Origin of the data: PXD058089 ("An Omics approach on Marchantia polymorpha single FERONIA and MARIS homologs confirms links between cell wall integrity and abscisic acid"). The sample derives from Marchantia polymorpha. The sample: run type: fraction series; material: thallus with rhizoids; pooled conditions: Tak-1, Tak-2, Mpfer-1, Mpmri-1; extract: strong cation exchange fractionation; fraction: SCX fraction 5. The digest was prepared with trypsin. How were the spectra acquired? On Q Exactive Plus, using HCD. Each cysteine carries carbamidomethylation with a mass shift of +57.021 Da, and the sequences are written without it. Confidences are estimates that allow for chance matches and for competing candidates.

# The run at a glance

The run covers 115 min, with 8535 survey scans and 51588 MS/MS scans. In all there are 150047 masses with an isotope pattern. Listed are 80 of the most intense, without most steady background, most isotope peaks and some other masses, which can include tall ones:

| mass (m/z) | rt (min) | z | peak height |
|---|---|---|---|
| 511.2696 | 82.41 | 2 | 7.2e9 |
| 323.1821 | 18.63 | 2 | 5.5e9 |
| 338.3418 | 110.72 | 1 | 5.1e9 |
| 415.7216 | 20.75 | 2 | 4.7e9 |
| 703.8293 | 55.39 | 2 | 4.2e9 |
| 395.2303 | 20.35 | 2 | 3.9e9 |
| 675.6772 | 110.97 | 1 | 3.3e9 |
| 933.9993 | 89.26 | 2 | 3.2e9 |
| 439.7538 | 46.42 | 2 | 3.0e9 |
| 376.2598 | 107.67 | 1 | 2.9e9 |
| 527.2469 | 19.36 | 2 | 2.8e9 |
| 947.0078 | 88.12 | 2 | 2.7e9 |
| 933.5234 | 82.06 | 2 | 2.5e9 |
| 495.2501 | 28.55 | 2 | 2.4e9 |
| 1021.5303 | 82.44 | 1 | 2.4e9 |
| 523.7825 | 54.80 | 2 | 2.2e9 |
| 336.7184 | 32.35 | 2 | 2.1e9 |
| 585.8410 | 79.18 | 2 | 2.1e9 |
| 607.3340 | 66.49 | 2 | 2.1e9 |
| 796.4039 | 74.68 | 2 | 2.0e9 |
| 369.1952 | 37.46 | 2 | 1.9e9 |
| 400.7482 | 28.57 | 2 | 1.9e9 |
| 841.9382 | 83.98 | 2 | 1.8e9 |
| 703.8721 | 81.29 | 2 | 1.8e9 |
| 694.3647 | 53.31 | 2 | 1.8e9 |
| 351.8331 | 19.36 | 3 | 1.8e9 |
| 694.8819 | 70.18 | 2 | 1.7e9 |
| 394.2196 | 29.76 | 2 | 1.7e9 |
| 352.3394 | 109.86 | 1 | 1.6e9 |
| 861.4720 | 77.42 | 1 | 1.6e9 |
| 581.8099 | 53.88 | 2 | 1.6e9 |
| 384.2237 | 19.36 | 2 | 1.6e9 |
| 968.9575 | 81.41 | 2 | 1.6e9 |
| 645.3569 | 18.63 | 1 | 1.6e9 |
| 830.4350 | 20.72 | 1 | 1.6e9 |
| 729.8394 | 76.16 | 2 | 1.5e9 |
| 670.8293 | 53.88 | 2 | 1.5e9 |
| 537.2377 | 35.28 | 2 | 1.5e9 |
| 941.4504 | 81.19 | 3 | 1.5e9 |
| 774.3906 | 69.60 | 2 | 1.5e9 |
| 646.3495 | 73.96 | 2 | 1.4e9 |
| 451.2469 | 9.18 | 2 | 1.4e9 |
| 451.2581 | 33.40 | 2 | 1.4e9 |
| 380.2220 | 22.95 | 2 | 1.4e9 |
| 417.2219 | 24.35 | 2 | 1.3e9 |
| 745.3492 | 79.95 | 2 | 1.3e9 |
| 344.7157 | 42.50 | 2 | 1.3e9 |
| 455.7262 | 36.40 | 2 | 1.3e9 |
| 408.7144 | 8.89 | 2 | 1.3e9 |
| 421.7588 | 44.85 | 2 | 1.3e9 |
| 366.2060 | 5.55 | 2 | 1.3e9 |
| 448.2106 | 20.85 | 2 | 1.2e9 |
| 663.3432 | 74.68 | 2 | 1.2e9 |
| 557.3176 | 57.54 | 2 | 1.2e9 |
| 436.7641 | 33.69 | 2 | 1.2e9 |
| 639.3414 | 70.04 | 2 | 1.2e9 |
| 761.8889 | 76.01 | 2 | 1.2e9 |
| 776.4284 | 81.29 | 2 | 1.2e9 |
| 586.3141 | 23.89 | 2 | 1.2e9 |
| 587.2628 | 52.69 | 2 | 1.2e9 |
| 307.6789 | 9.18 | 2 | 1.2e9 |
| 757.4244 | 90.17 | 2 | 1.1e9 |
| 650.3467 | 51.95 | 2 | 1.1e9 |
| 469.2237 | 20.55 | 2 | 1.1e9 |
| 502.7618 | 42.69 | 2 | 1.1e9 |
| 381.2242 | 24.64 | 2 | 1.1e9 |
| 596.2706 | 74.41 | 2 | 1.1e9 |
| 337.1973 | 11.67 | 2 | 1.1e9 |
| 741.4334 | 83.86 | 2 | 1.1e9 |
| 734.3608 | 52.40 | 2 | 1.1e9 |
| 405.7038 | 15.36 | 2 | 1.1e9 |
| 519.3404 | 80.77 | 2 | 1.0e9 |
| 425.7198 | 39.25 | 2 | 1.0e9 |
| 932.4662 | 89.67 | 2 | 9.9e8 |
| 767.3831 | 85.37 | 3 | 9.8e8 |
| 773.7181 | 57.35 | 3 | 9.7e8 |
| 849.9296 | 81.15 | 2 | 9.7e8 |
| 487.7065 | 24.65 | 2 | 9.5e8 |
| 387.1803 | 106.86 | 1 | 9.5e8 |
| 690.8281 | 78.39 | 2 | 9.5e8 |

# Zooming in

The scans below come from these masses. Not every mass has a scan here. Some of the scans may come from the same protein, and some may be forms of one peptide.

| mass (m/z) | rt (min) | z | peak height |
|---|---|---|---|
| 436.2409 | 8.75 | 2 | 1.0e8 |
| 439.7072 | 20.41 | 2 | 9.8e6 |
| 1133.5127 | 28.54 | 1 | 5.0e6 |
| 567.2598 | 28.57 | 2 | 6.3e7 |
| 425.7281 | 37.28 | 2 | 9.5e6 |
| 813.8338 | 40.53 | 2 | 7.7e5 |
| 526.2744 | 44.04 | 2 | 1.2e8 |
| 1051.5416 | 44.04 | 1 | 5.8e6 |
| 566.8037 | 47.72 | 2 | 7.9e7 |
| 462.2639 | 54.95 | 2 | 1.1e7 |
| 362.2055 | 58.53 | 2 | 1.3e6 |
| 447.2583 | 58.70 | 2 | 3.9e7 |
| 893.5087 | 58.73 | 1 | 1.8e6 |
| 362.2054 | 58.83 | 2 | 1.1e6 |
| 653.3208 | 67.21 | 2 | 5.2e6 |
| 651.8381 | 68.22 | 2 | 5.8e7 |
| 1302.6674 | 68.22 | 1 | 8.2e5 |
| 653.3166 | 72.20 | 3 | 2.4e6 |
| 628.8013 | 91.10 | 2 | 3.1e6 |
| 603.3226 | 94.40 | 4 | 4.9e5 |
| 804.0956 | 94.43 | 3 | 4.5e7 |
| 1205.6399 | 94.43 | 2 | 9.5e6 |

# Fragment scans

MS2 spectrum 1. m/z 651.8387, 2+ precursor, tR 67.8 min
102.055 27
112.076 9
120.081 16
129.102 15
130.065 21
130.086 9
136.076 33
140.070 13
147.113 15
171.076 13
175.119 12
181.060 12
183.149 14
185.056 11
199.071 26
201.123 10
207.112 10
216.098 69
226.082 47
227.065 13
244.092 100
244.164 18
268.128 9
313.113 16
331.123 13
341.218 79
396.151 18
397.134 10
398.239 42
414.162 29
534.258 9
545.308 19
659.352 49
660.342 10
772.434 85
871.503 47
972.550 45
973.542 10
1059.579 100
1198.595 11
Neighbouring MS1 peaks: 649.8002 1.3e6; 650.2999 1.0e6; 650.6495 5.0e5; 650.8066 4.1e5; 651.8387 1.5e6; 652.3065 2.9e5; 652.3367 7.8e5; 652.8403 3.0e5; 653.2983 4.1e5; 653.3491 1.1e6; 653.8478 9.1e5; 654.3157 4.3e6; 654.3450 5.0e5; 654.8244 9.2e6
Peak assignments:
102.055  Imm-E
120.081  Imm-F
129.102  y1-H2O
130.086  y1-NH3
147.113  y1
201.123  int(TV)
216.098  a2
226.082  b2-H2O
227.065  b2-NH3
244.092  b2
244.164  y2
313.113  b3-H2O
331.123  b3
341.218  y3
398.239  y4
414.162  b4-H2O
545.308  y5
659.352  y6
772.434  y7
871.503  y8
972.550  y9
1059.579  y10
Putative peptide: NESTVLNFGPPK (confidence 0.99)

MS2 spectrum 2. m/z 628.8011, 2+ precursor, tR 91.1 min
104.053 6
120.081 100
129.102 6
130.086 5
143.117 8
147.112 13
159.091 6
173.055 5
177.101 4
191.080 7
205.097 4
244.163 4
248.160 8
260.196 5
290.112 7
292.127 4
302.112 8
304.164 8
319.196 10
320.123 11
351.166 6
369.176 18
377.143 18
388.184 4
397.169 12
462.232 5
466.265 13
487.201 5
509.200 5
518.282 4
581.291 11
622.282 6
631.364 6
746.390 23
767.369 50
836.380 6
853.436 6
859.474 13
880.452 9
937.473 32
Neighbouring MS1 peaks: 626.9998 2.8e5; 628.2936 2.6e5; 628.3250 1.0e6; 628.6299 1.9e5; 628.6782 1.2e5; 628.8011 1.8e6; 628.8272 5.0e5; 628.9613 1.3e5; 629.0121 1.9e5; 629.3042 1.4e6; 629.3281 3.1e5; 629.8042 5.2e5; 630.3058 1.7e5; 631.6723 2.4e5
Peak assignments:
120.081  Imm-F
129.102  y1-H2O
130.086  y1-NH3
147.112  y1
159.091  Imm-W
173.055  b2
177.101  int(GF-CO)
205.097  int(GF)
248.160  y2
292.127  a3
302.112  b3-H2O
319.196  y3
320.123  b3
377.143  b4
466.265  y4
581.291  y5
767.369  y6
880.452  y7
937.473  y8
Putative peptide: DGFGIWDFATK (confidence 0.99)

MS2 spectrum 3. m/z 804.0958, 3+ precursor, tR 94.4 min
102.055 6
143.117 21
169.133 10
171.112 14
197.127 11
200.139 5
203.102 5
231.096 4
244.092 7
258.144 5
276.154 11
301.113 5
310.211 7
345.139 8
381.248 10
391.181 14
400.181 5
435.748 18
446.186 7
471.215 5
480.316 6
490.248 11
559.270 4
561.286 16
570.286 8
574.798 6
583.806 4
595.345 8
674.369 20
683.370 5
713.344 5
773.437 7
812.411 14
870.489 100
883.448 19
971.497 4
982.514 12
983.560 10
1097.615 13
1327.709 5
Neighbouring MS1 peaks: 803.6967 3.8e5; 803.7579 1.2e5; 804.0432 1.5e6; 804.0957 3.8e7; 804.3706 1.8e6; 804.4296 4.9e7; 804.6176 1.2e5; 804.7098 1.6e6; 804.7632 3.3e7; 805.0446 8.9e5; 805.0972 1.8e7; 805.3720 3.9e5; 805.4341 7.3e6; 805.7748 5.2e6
Peak assignments:
102.055  Imm-E
143.117  a2
169.133  int(PV-CO)
171.112  b2
197.127  int(PV)
200.139  a3
203.102  int(TT)
231.096  int(TE)
244.092  int(DQ)
258.144  y2-H2O
276.154  y2
301.113  int(GDQ)
310.211  int(LPV)
345.139  int(TEN)
381.248  int(PVLA)
391.181  y3
400.181  int(VGDQ)
435.748  y8++
446.186  int(TTEN)
471.215  b5
480.316  int(PVLAV)
490.248  y4
561.286  y5
570.286  b6
595.345  int(PVLAVD)
674.369  y6
683.370  b7
773.437  y7
812.411  b8
870.489  y8
883.448  b9
982.514  b10
1097.615  y10
1327.709  y12
Putative peptide: AVGDQVLEAVTTENLPVLAVDEK (confidence 0.99)

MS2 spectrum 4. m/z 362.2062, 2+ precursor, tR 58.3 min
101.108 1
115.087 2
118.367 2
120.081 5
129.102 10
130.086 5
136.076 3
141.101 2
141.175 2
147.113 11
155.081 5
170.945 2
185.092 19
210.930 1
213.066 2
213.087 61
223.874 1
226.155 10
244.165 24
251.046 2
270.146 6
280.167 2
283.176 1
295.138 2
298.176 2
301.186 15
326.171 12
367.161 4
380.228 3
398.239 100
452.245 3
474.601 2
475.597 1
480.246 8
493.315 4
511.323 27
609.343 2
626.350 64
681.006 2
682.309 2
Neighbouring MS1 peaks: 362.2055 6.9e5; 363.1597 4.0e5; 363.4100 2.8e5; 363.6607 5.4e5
Peak assignments:
101.108  Imm-K
129.102  y1-H2O
130.086  y1-NH3
147.113  y1
155.081  int(PG)
185.092  a2
213.087  b2
226.155  y2-H2O
244.165  y2
283.176  y3-H2O
298.176  a3
301.186  y3
326.171  b3
380.228  y4-H2O
398.239  y4
480.246  b5
511.323  y5
626.350  y6
Putative peptide: PDIPGPK (confidence 0.99)

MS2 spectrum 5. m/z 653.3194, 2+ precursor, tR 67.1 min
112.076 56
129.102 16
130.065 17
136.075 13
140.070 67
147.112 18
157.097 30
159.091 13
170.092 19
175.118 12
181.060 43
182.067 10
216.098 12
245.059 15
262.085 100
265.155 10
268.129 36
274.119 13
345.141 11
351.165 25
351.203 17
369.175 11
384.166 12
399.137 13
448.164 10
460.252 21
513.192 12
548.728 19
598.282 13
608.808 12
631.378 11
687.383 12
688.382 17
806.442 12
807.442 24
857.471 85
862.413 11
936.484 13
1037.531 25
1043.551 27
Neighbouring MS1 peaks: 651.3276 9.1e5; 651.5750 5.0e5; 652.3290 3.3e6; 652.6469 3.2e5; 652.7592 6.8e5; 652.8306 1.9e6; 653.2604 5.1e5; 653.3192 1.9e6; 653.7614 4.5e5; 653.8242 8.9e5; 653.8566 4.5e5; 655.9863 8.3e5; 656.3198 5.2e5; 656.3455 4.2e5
Peak assignments:
129.102  y1-H2O
147.112  y1
159.091  Imm-W
245.059  b2-NH3
262.085  b2
384.166  b3-CH4SO
448.164  b3
598.282  int(PESGNI)
631.378  y6
857.471  y8
1043.551  y9
Putative peptide: NM(ox)WPESGNILK via the M+1 peak (confidence 0.75)

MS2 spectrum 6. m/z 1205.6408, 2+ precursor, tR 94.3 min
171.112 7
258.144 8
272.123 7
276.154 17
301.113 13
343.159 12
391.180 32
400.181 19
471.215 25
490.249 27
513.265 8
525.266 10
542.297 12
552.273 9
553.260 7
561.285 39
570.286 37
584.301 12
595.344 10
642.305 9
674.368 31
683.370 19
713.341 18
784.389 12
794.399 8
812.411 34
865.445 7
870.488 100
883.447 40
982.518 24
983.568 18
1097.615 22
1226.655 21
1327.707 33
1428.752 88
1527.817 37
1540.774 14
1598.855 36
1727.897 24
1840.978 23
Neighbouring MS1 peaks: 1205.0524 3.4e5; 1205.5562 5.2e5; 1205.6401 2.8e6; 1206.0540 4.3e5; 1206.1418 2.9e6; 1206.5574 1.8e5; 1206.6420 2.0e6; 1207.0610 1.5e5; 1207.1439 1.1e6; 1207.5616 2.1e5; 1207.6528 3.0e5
The same neutral mass as scan 3, at another charge and at about the same time. Shared peaks include that scan's y2, y3, y4, y5, y6, y8, y10 and y12.
Peak assignments:
171.112  b2
258.144  y2-H2O
272.123  int(VGD)
276.154  y2
301.113  int(GDQ)
343.159  b4
391.180  y3
400.181  int(VGDQ)
471.215  b5
490.249  y4
552.273  b6-H2O
553.260  b6-NH3
561.285  y5
570.286  b6
595.344  int(PVLAVD)
674.368  y6
683.370  b7
794.399  b8-H2O
812.411  b8
865.445  b9-H2O
870.488  y8
883.447  b9
982.518  b10
983.568  y9
1097.615  y10
1226.655  y11
1327.707  y12
1428.752  y13
1527.817  y14
1540.774  b15
1598.855  y15
1727.897  y16
1840.978  y17
Putative peptide: AVGDQVLEAVTTENLPVLAVDEK (confidence 0.99)

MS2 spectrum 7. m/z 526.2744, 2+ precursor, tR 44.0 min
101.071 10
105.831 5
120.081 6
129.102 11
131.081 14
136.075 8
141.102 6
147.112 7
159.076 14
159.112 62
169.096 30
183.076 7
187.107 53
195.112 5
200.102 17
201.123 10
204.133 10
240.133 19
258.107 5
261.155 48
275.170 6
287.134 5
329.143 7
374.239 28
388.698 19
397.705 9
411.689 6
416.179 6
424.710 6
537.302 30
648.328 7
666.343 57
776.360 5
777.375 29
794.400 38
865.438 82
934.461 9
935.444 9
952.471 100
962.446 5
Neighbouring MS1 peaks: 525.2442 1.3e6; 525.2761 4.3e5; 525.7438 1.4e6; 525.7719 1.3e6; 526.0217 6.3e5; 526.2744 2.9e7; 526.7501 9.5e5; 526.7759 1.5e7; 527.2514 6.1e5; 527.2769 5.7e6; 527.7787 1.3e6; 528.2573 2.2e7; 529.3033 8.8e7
Peak assignments:
101.071  Imm-Q
129.102  y1-H2O
131.081  int(SA-CO)
136.075  Imm-Y
147.112  y1
159.076  int(SA)
159.112  a2
169.096  b2-H2O
187.107  b2
200.102  int(AQ)
204.133  y2
240.133  b3-H2O
258.107  int(QE)
261.155  y3
287.134  int(SAQ)
329.143  int(AQE)
374.239  y4
388.698  y7-H2O++
397.705  y7++
416.179  int(SAQE)
424.710  y8-NH3++
537.302  y5
648.328  y6-H2O
666.343  y6
777.375  y7-NH3
794.400  y7
865.438  y8
934.461  y9-H2O
935.444  y9-NH3
952.471  y9
Putative peptide: VSAQEYLGGK (confidence 0.99)

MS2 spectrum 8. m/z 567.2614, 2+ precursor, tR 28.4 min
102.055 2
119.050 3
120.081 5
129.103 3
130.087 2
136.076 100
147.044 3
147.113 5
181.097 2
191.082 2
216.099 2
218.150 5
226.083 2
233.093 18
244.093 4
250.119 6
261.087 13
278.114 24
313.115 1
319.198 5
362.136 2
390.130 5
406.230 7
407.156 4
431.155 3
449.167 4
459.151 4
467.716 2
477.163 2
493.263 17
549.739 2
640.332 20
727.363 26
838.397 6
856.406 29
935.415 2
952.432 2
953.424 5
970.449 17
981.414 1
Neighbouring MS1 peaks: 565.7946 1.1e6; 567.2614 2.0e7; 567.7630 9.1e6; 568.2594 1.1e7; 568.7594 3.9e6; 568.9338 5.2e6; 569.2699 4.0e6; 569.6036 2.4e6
Peak assignments:
102.055  Imm-E
120.081  Imm-F
129.103  y1-H2O
130.087  y1-NH3
136.076  Imm-Y
147.113  y1
216.099  int(NE-CO)
218.150  y2
226.083  int(NE-H2O)
244.093  int(NE)
250.119  a2
261.087  b2-NH3
278.114  b2
319.198  y3
390.130  b3-NH3
406.230  y4
407.156  b3
477.163  b4-NH3
493.263  y5
640.332  y6
727.363  y7
838.397  y8-H2O
856.406  y8
952.432  y9-H2O
953.424  y9-NH3
970.449  y9
Putative peptide: YNESFSSTAK (confidence 0.99)

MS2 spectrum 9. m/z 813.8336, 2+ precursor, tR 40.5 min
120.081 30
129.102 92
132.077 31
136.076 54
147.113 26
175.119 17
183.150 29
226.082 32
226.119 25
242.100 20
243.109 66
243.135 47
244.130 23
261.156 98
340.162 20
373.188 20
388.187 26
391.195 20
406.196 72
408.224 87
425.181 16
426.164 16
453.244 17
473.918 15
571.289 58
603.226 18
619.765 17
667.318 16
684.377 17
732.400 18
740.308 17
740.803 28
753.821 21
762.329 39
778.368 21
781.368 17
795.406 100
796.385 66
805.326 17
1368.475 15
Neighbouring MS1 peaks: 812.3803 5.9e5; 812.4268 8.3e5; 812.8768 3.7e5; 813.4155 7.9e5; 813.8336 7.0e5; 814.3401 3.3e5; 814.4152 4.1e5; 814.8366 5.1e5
Peak assignments: none made
Putative peptide: none found

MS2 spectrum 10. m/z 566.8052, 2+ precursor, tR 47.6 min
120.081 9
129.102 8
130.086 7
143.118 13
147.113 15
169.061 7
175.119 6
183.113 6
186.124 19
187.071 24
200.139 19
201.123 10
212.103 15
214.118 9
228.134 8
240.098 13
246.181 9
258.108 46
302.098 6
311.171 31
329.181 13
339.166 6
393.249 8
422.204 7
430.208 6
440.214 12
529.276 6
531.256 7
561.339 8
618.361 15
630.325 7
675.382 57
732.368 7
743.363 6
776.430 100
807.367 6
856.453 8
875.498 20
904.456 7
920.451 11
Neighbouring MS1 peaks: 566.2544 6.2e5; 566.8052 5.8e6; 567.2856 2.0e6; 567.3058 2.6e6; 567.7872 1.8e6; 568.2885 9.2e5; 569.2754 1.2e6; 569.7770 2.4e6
Peak assignments:
120.081  Imm-F
129.102  y1-H2O
130.086  y1-NH3
147.113  y1
169.061  b2-H2O
183.113  int(VT-H2O)
187.071  b2
201.123  int(VT)
212.103  int(GGP)
228.134  int(GAV)
240.098  b3-H2O
246.181  y2
258.108  b3
329.181  int(GAVT)
339.166  b4-H2O
393.249  y3
440.214  b5-H2O
561.339  y5
618.361  y6
675.382  y7
776.430  y8
875.498  y9
Putative peptide: EGAVTGGPAFVK (confidence 0.99)

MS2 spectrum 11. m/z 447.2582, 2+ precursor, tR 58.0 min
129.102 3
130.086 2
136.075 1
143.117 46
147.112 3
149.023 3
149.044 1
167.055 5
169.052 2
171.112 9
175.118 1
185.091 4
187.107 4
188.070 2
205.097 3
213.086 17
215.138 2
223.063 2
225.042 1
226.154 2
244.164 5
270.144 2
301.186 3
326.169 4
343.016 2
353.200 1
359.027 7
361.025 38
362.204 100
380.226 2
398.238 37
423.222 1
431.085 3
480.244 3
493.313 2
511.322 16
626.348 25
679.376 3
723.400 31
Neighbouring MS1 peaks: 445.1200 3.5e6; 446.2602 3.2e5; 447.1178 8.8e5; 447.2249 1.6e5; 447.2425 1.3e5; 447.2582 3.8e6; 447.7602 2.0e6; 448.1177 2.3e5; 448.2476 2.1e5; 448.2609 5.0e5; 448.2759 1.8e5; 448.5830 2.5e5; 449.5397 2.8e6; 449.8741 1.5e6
Relative to scan 4, this peptide measures about 170.10 Da heavier. The peaks in common include that scan's y1, y2, y3, y4, y5 and y6.
Peak assignments:
129.102  y1-H2O
130.086  y1-NH3
143.117  a2
147.112  y1
171.112  b2
185.091  int(PD-CO)
213.086  int(PD)
226.154  y2-H2O
244.164  y2
301.186  y3
326.169  int(LPD)
353.200  y7-H2O++
362.204  y7++
380.226  y4-H2O
398.238  y4
423.222  int(PDIP)
480.244  int(PDIPG)
511.322  y5
626.348  y6
723.400  y7
Putative peptide: GLPDIPGPK (confidence 0.99)

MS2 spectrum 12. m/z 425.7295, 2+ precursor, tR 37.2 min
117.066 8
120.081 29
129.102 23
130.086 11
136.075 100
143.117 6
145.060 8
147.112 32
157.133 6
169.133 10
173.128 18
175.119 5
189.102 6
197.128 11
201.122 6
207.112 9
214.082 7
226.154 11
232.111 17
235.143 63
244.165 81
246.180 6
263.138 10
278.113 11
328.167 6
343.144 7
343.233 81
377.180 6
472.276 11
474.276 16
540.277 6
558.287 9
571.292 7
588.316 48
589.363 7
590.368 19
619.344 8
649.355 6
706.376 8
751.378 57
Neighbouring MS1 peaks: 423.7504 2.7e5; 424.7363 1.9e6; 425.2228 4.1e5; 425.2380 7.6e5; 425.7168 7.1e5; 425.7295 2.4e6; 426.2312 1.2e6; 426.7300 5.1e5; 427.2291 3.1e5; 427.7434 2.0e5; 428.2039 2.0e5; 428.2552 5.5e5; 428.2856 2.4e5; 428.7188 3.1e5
Peak assignments:
129.102  y1-H2O
130.086  y1-NH3
136.075  Imm-Y
147.112  y1
169.133  int(PV-CO)
197.128  int(PV)
235.143  a2
246.180  y2
263.138  b2
278.113  int(YN)
328.167  int(MPV)
343.144  int(NMP)
343.233  y3
377.180  b3
474.276  y4
571.292  y5-NH3
588.316  y5
751.378  y6
Putative peptide: VYNMPVK (confidence 0.99)

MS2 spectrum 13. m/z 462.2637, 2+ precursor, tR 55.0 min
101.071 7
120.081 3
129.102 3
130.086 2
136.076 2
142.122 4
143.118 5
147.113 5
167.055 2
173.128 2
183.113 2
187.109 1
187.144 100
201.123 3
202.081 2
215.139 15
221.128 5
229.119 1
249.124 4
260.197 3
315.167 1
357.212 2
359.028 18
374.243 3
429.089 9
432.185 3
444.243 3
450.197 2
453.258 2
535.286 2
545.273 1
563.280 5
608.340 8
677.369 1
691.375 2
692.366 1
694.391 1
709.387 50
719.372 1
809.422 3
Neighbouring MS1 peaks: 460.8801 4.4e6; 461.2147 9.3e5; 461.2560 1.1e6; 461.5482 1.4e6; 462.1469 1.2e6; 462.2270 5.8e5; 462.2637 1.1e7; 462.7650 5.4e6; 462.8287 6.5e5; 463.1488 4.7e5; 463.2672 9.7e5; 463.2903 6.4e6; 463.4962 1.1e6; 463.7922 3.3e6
Peak assignments:
120.081  Imm-F
129.102  y1-H2O
130.086  y1-NH3
147.113  y1
187.144  a2
202.081  int(SN)
215.139  b2
221.128  int(TF-CO)
249.124  int(TF)
260.197  y2
315.167  int(SNL)
357.212  y3-NH3
374.243  y3
444.243  y4-NH3
450.197  int(TFSN)
453.258  parent-H2O++
608.340  y5
691.375  y6-H2O
692.366  y6-NH3
709.387  y6
Putative peptide: TITFSNLK (confidence 0.99)

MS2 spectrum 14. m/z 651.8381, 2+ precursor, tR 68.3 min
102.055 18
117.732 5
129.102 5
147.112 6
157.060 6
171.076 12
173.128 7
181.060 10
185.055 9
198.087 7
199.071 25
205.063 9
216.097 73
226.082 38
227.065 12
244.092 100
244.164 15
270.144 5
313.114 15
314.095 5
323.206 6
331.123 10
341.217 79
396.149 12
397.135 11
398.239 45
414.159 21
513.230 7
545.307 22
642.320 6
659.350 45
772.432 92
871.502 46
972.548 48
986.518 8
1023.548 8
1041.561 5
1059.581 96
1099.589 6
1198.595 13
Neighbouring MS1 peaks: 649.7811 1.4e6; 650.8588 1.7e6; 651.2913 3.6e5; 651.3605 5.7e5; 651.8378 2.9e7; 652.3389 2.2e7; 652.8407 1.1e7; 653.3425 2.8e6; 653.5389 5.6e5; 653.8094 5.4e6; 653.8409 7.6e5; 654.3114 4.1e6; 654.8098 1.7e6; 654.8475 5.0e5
The same precursor as scan 1. The peaks in common include that scan's y3, y4, y5, y6, y7, y8, y9 and y10.
Peak assignments:
102.055  Imm-E
129.102  y1-H2O
147.112  y1
216.097  a2
226.082  b2-H2O
227.065  b2-NH3
244.092  b2
244.164  y2
313.114  b3-H2O
314.095  b3-NH3
323.206  y3-H2O
331.123  b3
341.217  y3
398.239  y4
414.159  b4-H2O
513.230  b5-H2O
545.307  y5
642.320  y6-NH3
659.350  y6
772.432  y7
871.502  y8
972.548  y9
1041.561  y10-H2O
1059.581  y10
Putative peptide: NESTVLNFGPPK (confidence 0.99)

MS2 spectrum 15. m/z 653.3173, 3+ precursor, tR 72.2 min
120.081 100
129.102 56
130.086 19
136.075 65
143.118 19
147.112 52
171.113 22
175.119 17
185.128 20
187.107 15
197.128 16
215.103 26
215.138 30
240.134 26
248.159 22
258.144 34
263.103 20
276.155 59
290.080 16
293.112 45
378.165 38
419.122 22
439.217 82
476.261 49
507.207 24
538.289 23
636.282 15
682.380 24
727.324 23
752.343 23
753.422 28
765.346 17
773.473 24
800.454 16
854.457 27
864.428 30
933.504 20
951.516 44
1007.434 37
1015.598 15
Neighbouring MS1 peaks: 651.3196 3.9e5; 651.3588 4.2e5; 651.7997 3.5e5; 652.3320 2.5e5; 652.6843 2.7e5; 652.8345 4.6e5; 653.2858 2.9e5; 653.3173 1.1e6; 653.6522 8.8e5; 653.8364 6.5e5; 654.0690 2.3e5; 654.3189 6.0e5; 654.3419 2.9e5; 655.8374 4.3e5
Peak assignments:
120.081  Imm-F
129.102  y1-H2O
130.086  y1-NH3
147.112  y1
240.134  b2-H2O
248.159  y2
258.144  b2
263.103  int(FD)
476.261  y9++
682.380  y6
727.324  b7-H2O
753.422  y7
854.457  y8
933.504  y9-H2O
951.516  y9
1007.434  b9
Putative peptide: EKAEDATFDPTASFTVTK (confidence 0.90)

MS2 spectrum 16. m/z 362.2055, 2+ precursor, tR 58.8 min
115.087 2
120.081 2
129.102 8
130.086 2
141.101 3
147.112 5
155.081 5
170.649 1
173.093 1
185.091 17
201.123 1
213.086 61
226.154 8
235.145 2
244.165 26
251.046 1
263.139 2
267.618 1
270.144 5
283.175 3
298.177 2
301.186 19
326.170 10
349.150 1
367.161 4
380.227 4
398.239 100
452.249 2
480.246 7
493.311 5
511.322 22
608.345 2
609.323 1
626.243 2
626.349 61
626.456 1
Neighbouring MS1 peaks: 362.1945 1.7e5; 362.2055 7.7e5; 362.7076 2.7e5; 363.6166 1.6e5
The same precursor as scan 4. Shared peaks include that scan's b3, b5, y1, y2, y3, y4, y5 and y6.
Peak assignments:
129.102  y1-H2O
130.086  y1-NH3
147.112  y1
155.081  int(PG)
185.091  a2
213.086  b2
226.154  y2-H2O
244.165  y2
283.175  y3-H2O
298.177  a3
301.186  y3
326.170  b3
380.227  y4-H2O
398.239  y4
452.249  a5
480.246  b5
511.322  y5
609.323  y6-NH3
626.349  y6
Putative peptide: PDIPGPK (confidence 0.99)

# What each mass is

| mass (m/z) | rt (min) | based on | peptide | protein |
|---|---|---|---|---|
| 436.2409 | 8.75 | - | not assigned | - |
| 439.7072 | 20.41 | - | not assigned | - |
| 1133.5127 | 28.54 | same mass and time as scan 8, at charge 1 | YNESFSSTAK | TPM domain-containing protein (A0A176WGG9) |
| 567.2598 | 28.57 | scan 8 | YNESFSSTAK | TPM domain-containing protein (A0A176WGG9) |
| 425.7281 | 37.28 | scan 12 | VYNMPVK | SMP-30/Gluconolactonase/LRE-like region domain-containing protein (A0A176WNF5) |
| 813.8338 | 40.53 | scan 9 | not assigned | - |
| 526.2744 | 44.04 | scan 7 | VSAQEYLGGK | Tyrosinase copper-binding domain-containing protein (A0AAF6BJQ2) |
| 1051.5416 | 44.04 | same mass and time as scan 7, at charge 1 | VSAQEYLGGK | Tyrosinase copper-binding domain-containing protein (A0AAF6BJQ2) |
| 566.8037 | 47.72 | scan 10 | EGAVTGGPAFVK | TPM domain-containing protein (A0A176WGG9) |
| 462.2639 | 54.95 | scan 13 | TITFSNLK | Tyrosinase copper-binding domain-containing protein (A0AAF6BJQ2) |
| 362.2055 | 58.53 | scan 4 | PDIPGPK | TPM domain-containing protein (A0A176WGG9) |
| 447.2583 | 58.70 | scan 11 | GLPDIPGPK | TPM domain-containing protein (A0A176WGG9) |
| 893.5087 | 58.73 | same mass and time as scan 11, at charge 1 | GLPDIPGPK | TPM domain-containing protein (A0A176WGG9) |
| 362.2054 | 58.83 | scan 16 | PDIPGPK | TPM domain-containing protein (A0A176WGG9) |
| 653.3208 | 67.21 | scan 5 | NM(ox)WPESGNILK via the M+1 peak (uncertain) | SMP-30/Gluconolactonase/LRE-like region domain-containing protein (A0A176WNF5), if the peptide is right |
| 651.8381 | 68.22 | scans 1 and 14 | NESTVLNFGPPK | TPM domain-containing protein (A0A176WGG9) |
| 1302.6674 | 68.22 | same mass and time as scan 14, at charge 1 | NESTVLNFGPPK | TPM domain-containing protein (A0A176WGG9) |
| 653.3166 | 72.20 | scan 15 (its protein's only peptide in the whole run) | EKAEDATFDPTASFTVTK | Uncharacterized protein (A0A176VLM9) (rests on one peptide) |
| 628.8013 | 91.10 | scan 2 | DGFGIWDFATK | SMP-30/Gluconolactonase/LRE-like region domain-containing protein (A0A176WNF5) |
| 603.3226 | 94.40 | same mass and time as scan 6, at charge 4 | AVGDQVLEAVTTENLPVLAVDEK | TPM domain-containing protein (A0A176WGG9) |
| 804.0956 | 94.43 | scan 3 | AVGDQVLEAVTTENLPVLAVDEK | TPM domain-containing protein (A0A176WGG9) |
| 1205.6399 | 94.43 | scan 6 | AVGDQVLEAVTTENLPVLAVDEK | TPM domain-containing protein (A0A176WGG9) |

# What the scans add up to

- Scans 1, 3, 4, 6, 8, 10, 11, 14 and 16: 6 peptides of TPM domain-containing protein (AXG93_1842s1090, A0A176WGG9). These scans cover residues 72-83, 163-207 and 215-223 of its 272 residues.
- Scans 2 and 12: 2 peptides of SMP-30/Gluconolactonase/LRE-like region domain-containing protein (AXG93_4034s1000, A0A176WNF5). These scans cover residues 79-89 and 237-243 of its 324 residues. Scan 5 may belong here too.
- Scans 7 and 13: 2 peptides of Tyrosinase copper-binding domain-containing protein (Mp_5g18380, A0AAF6BJQ2). These scans cover residues 279-288 and 600-607 of its 611 residues.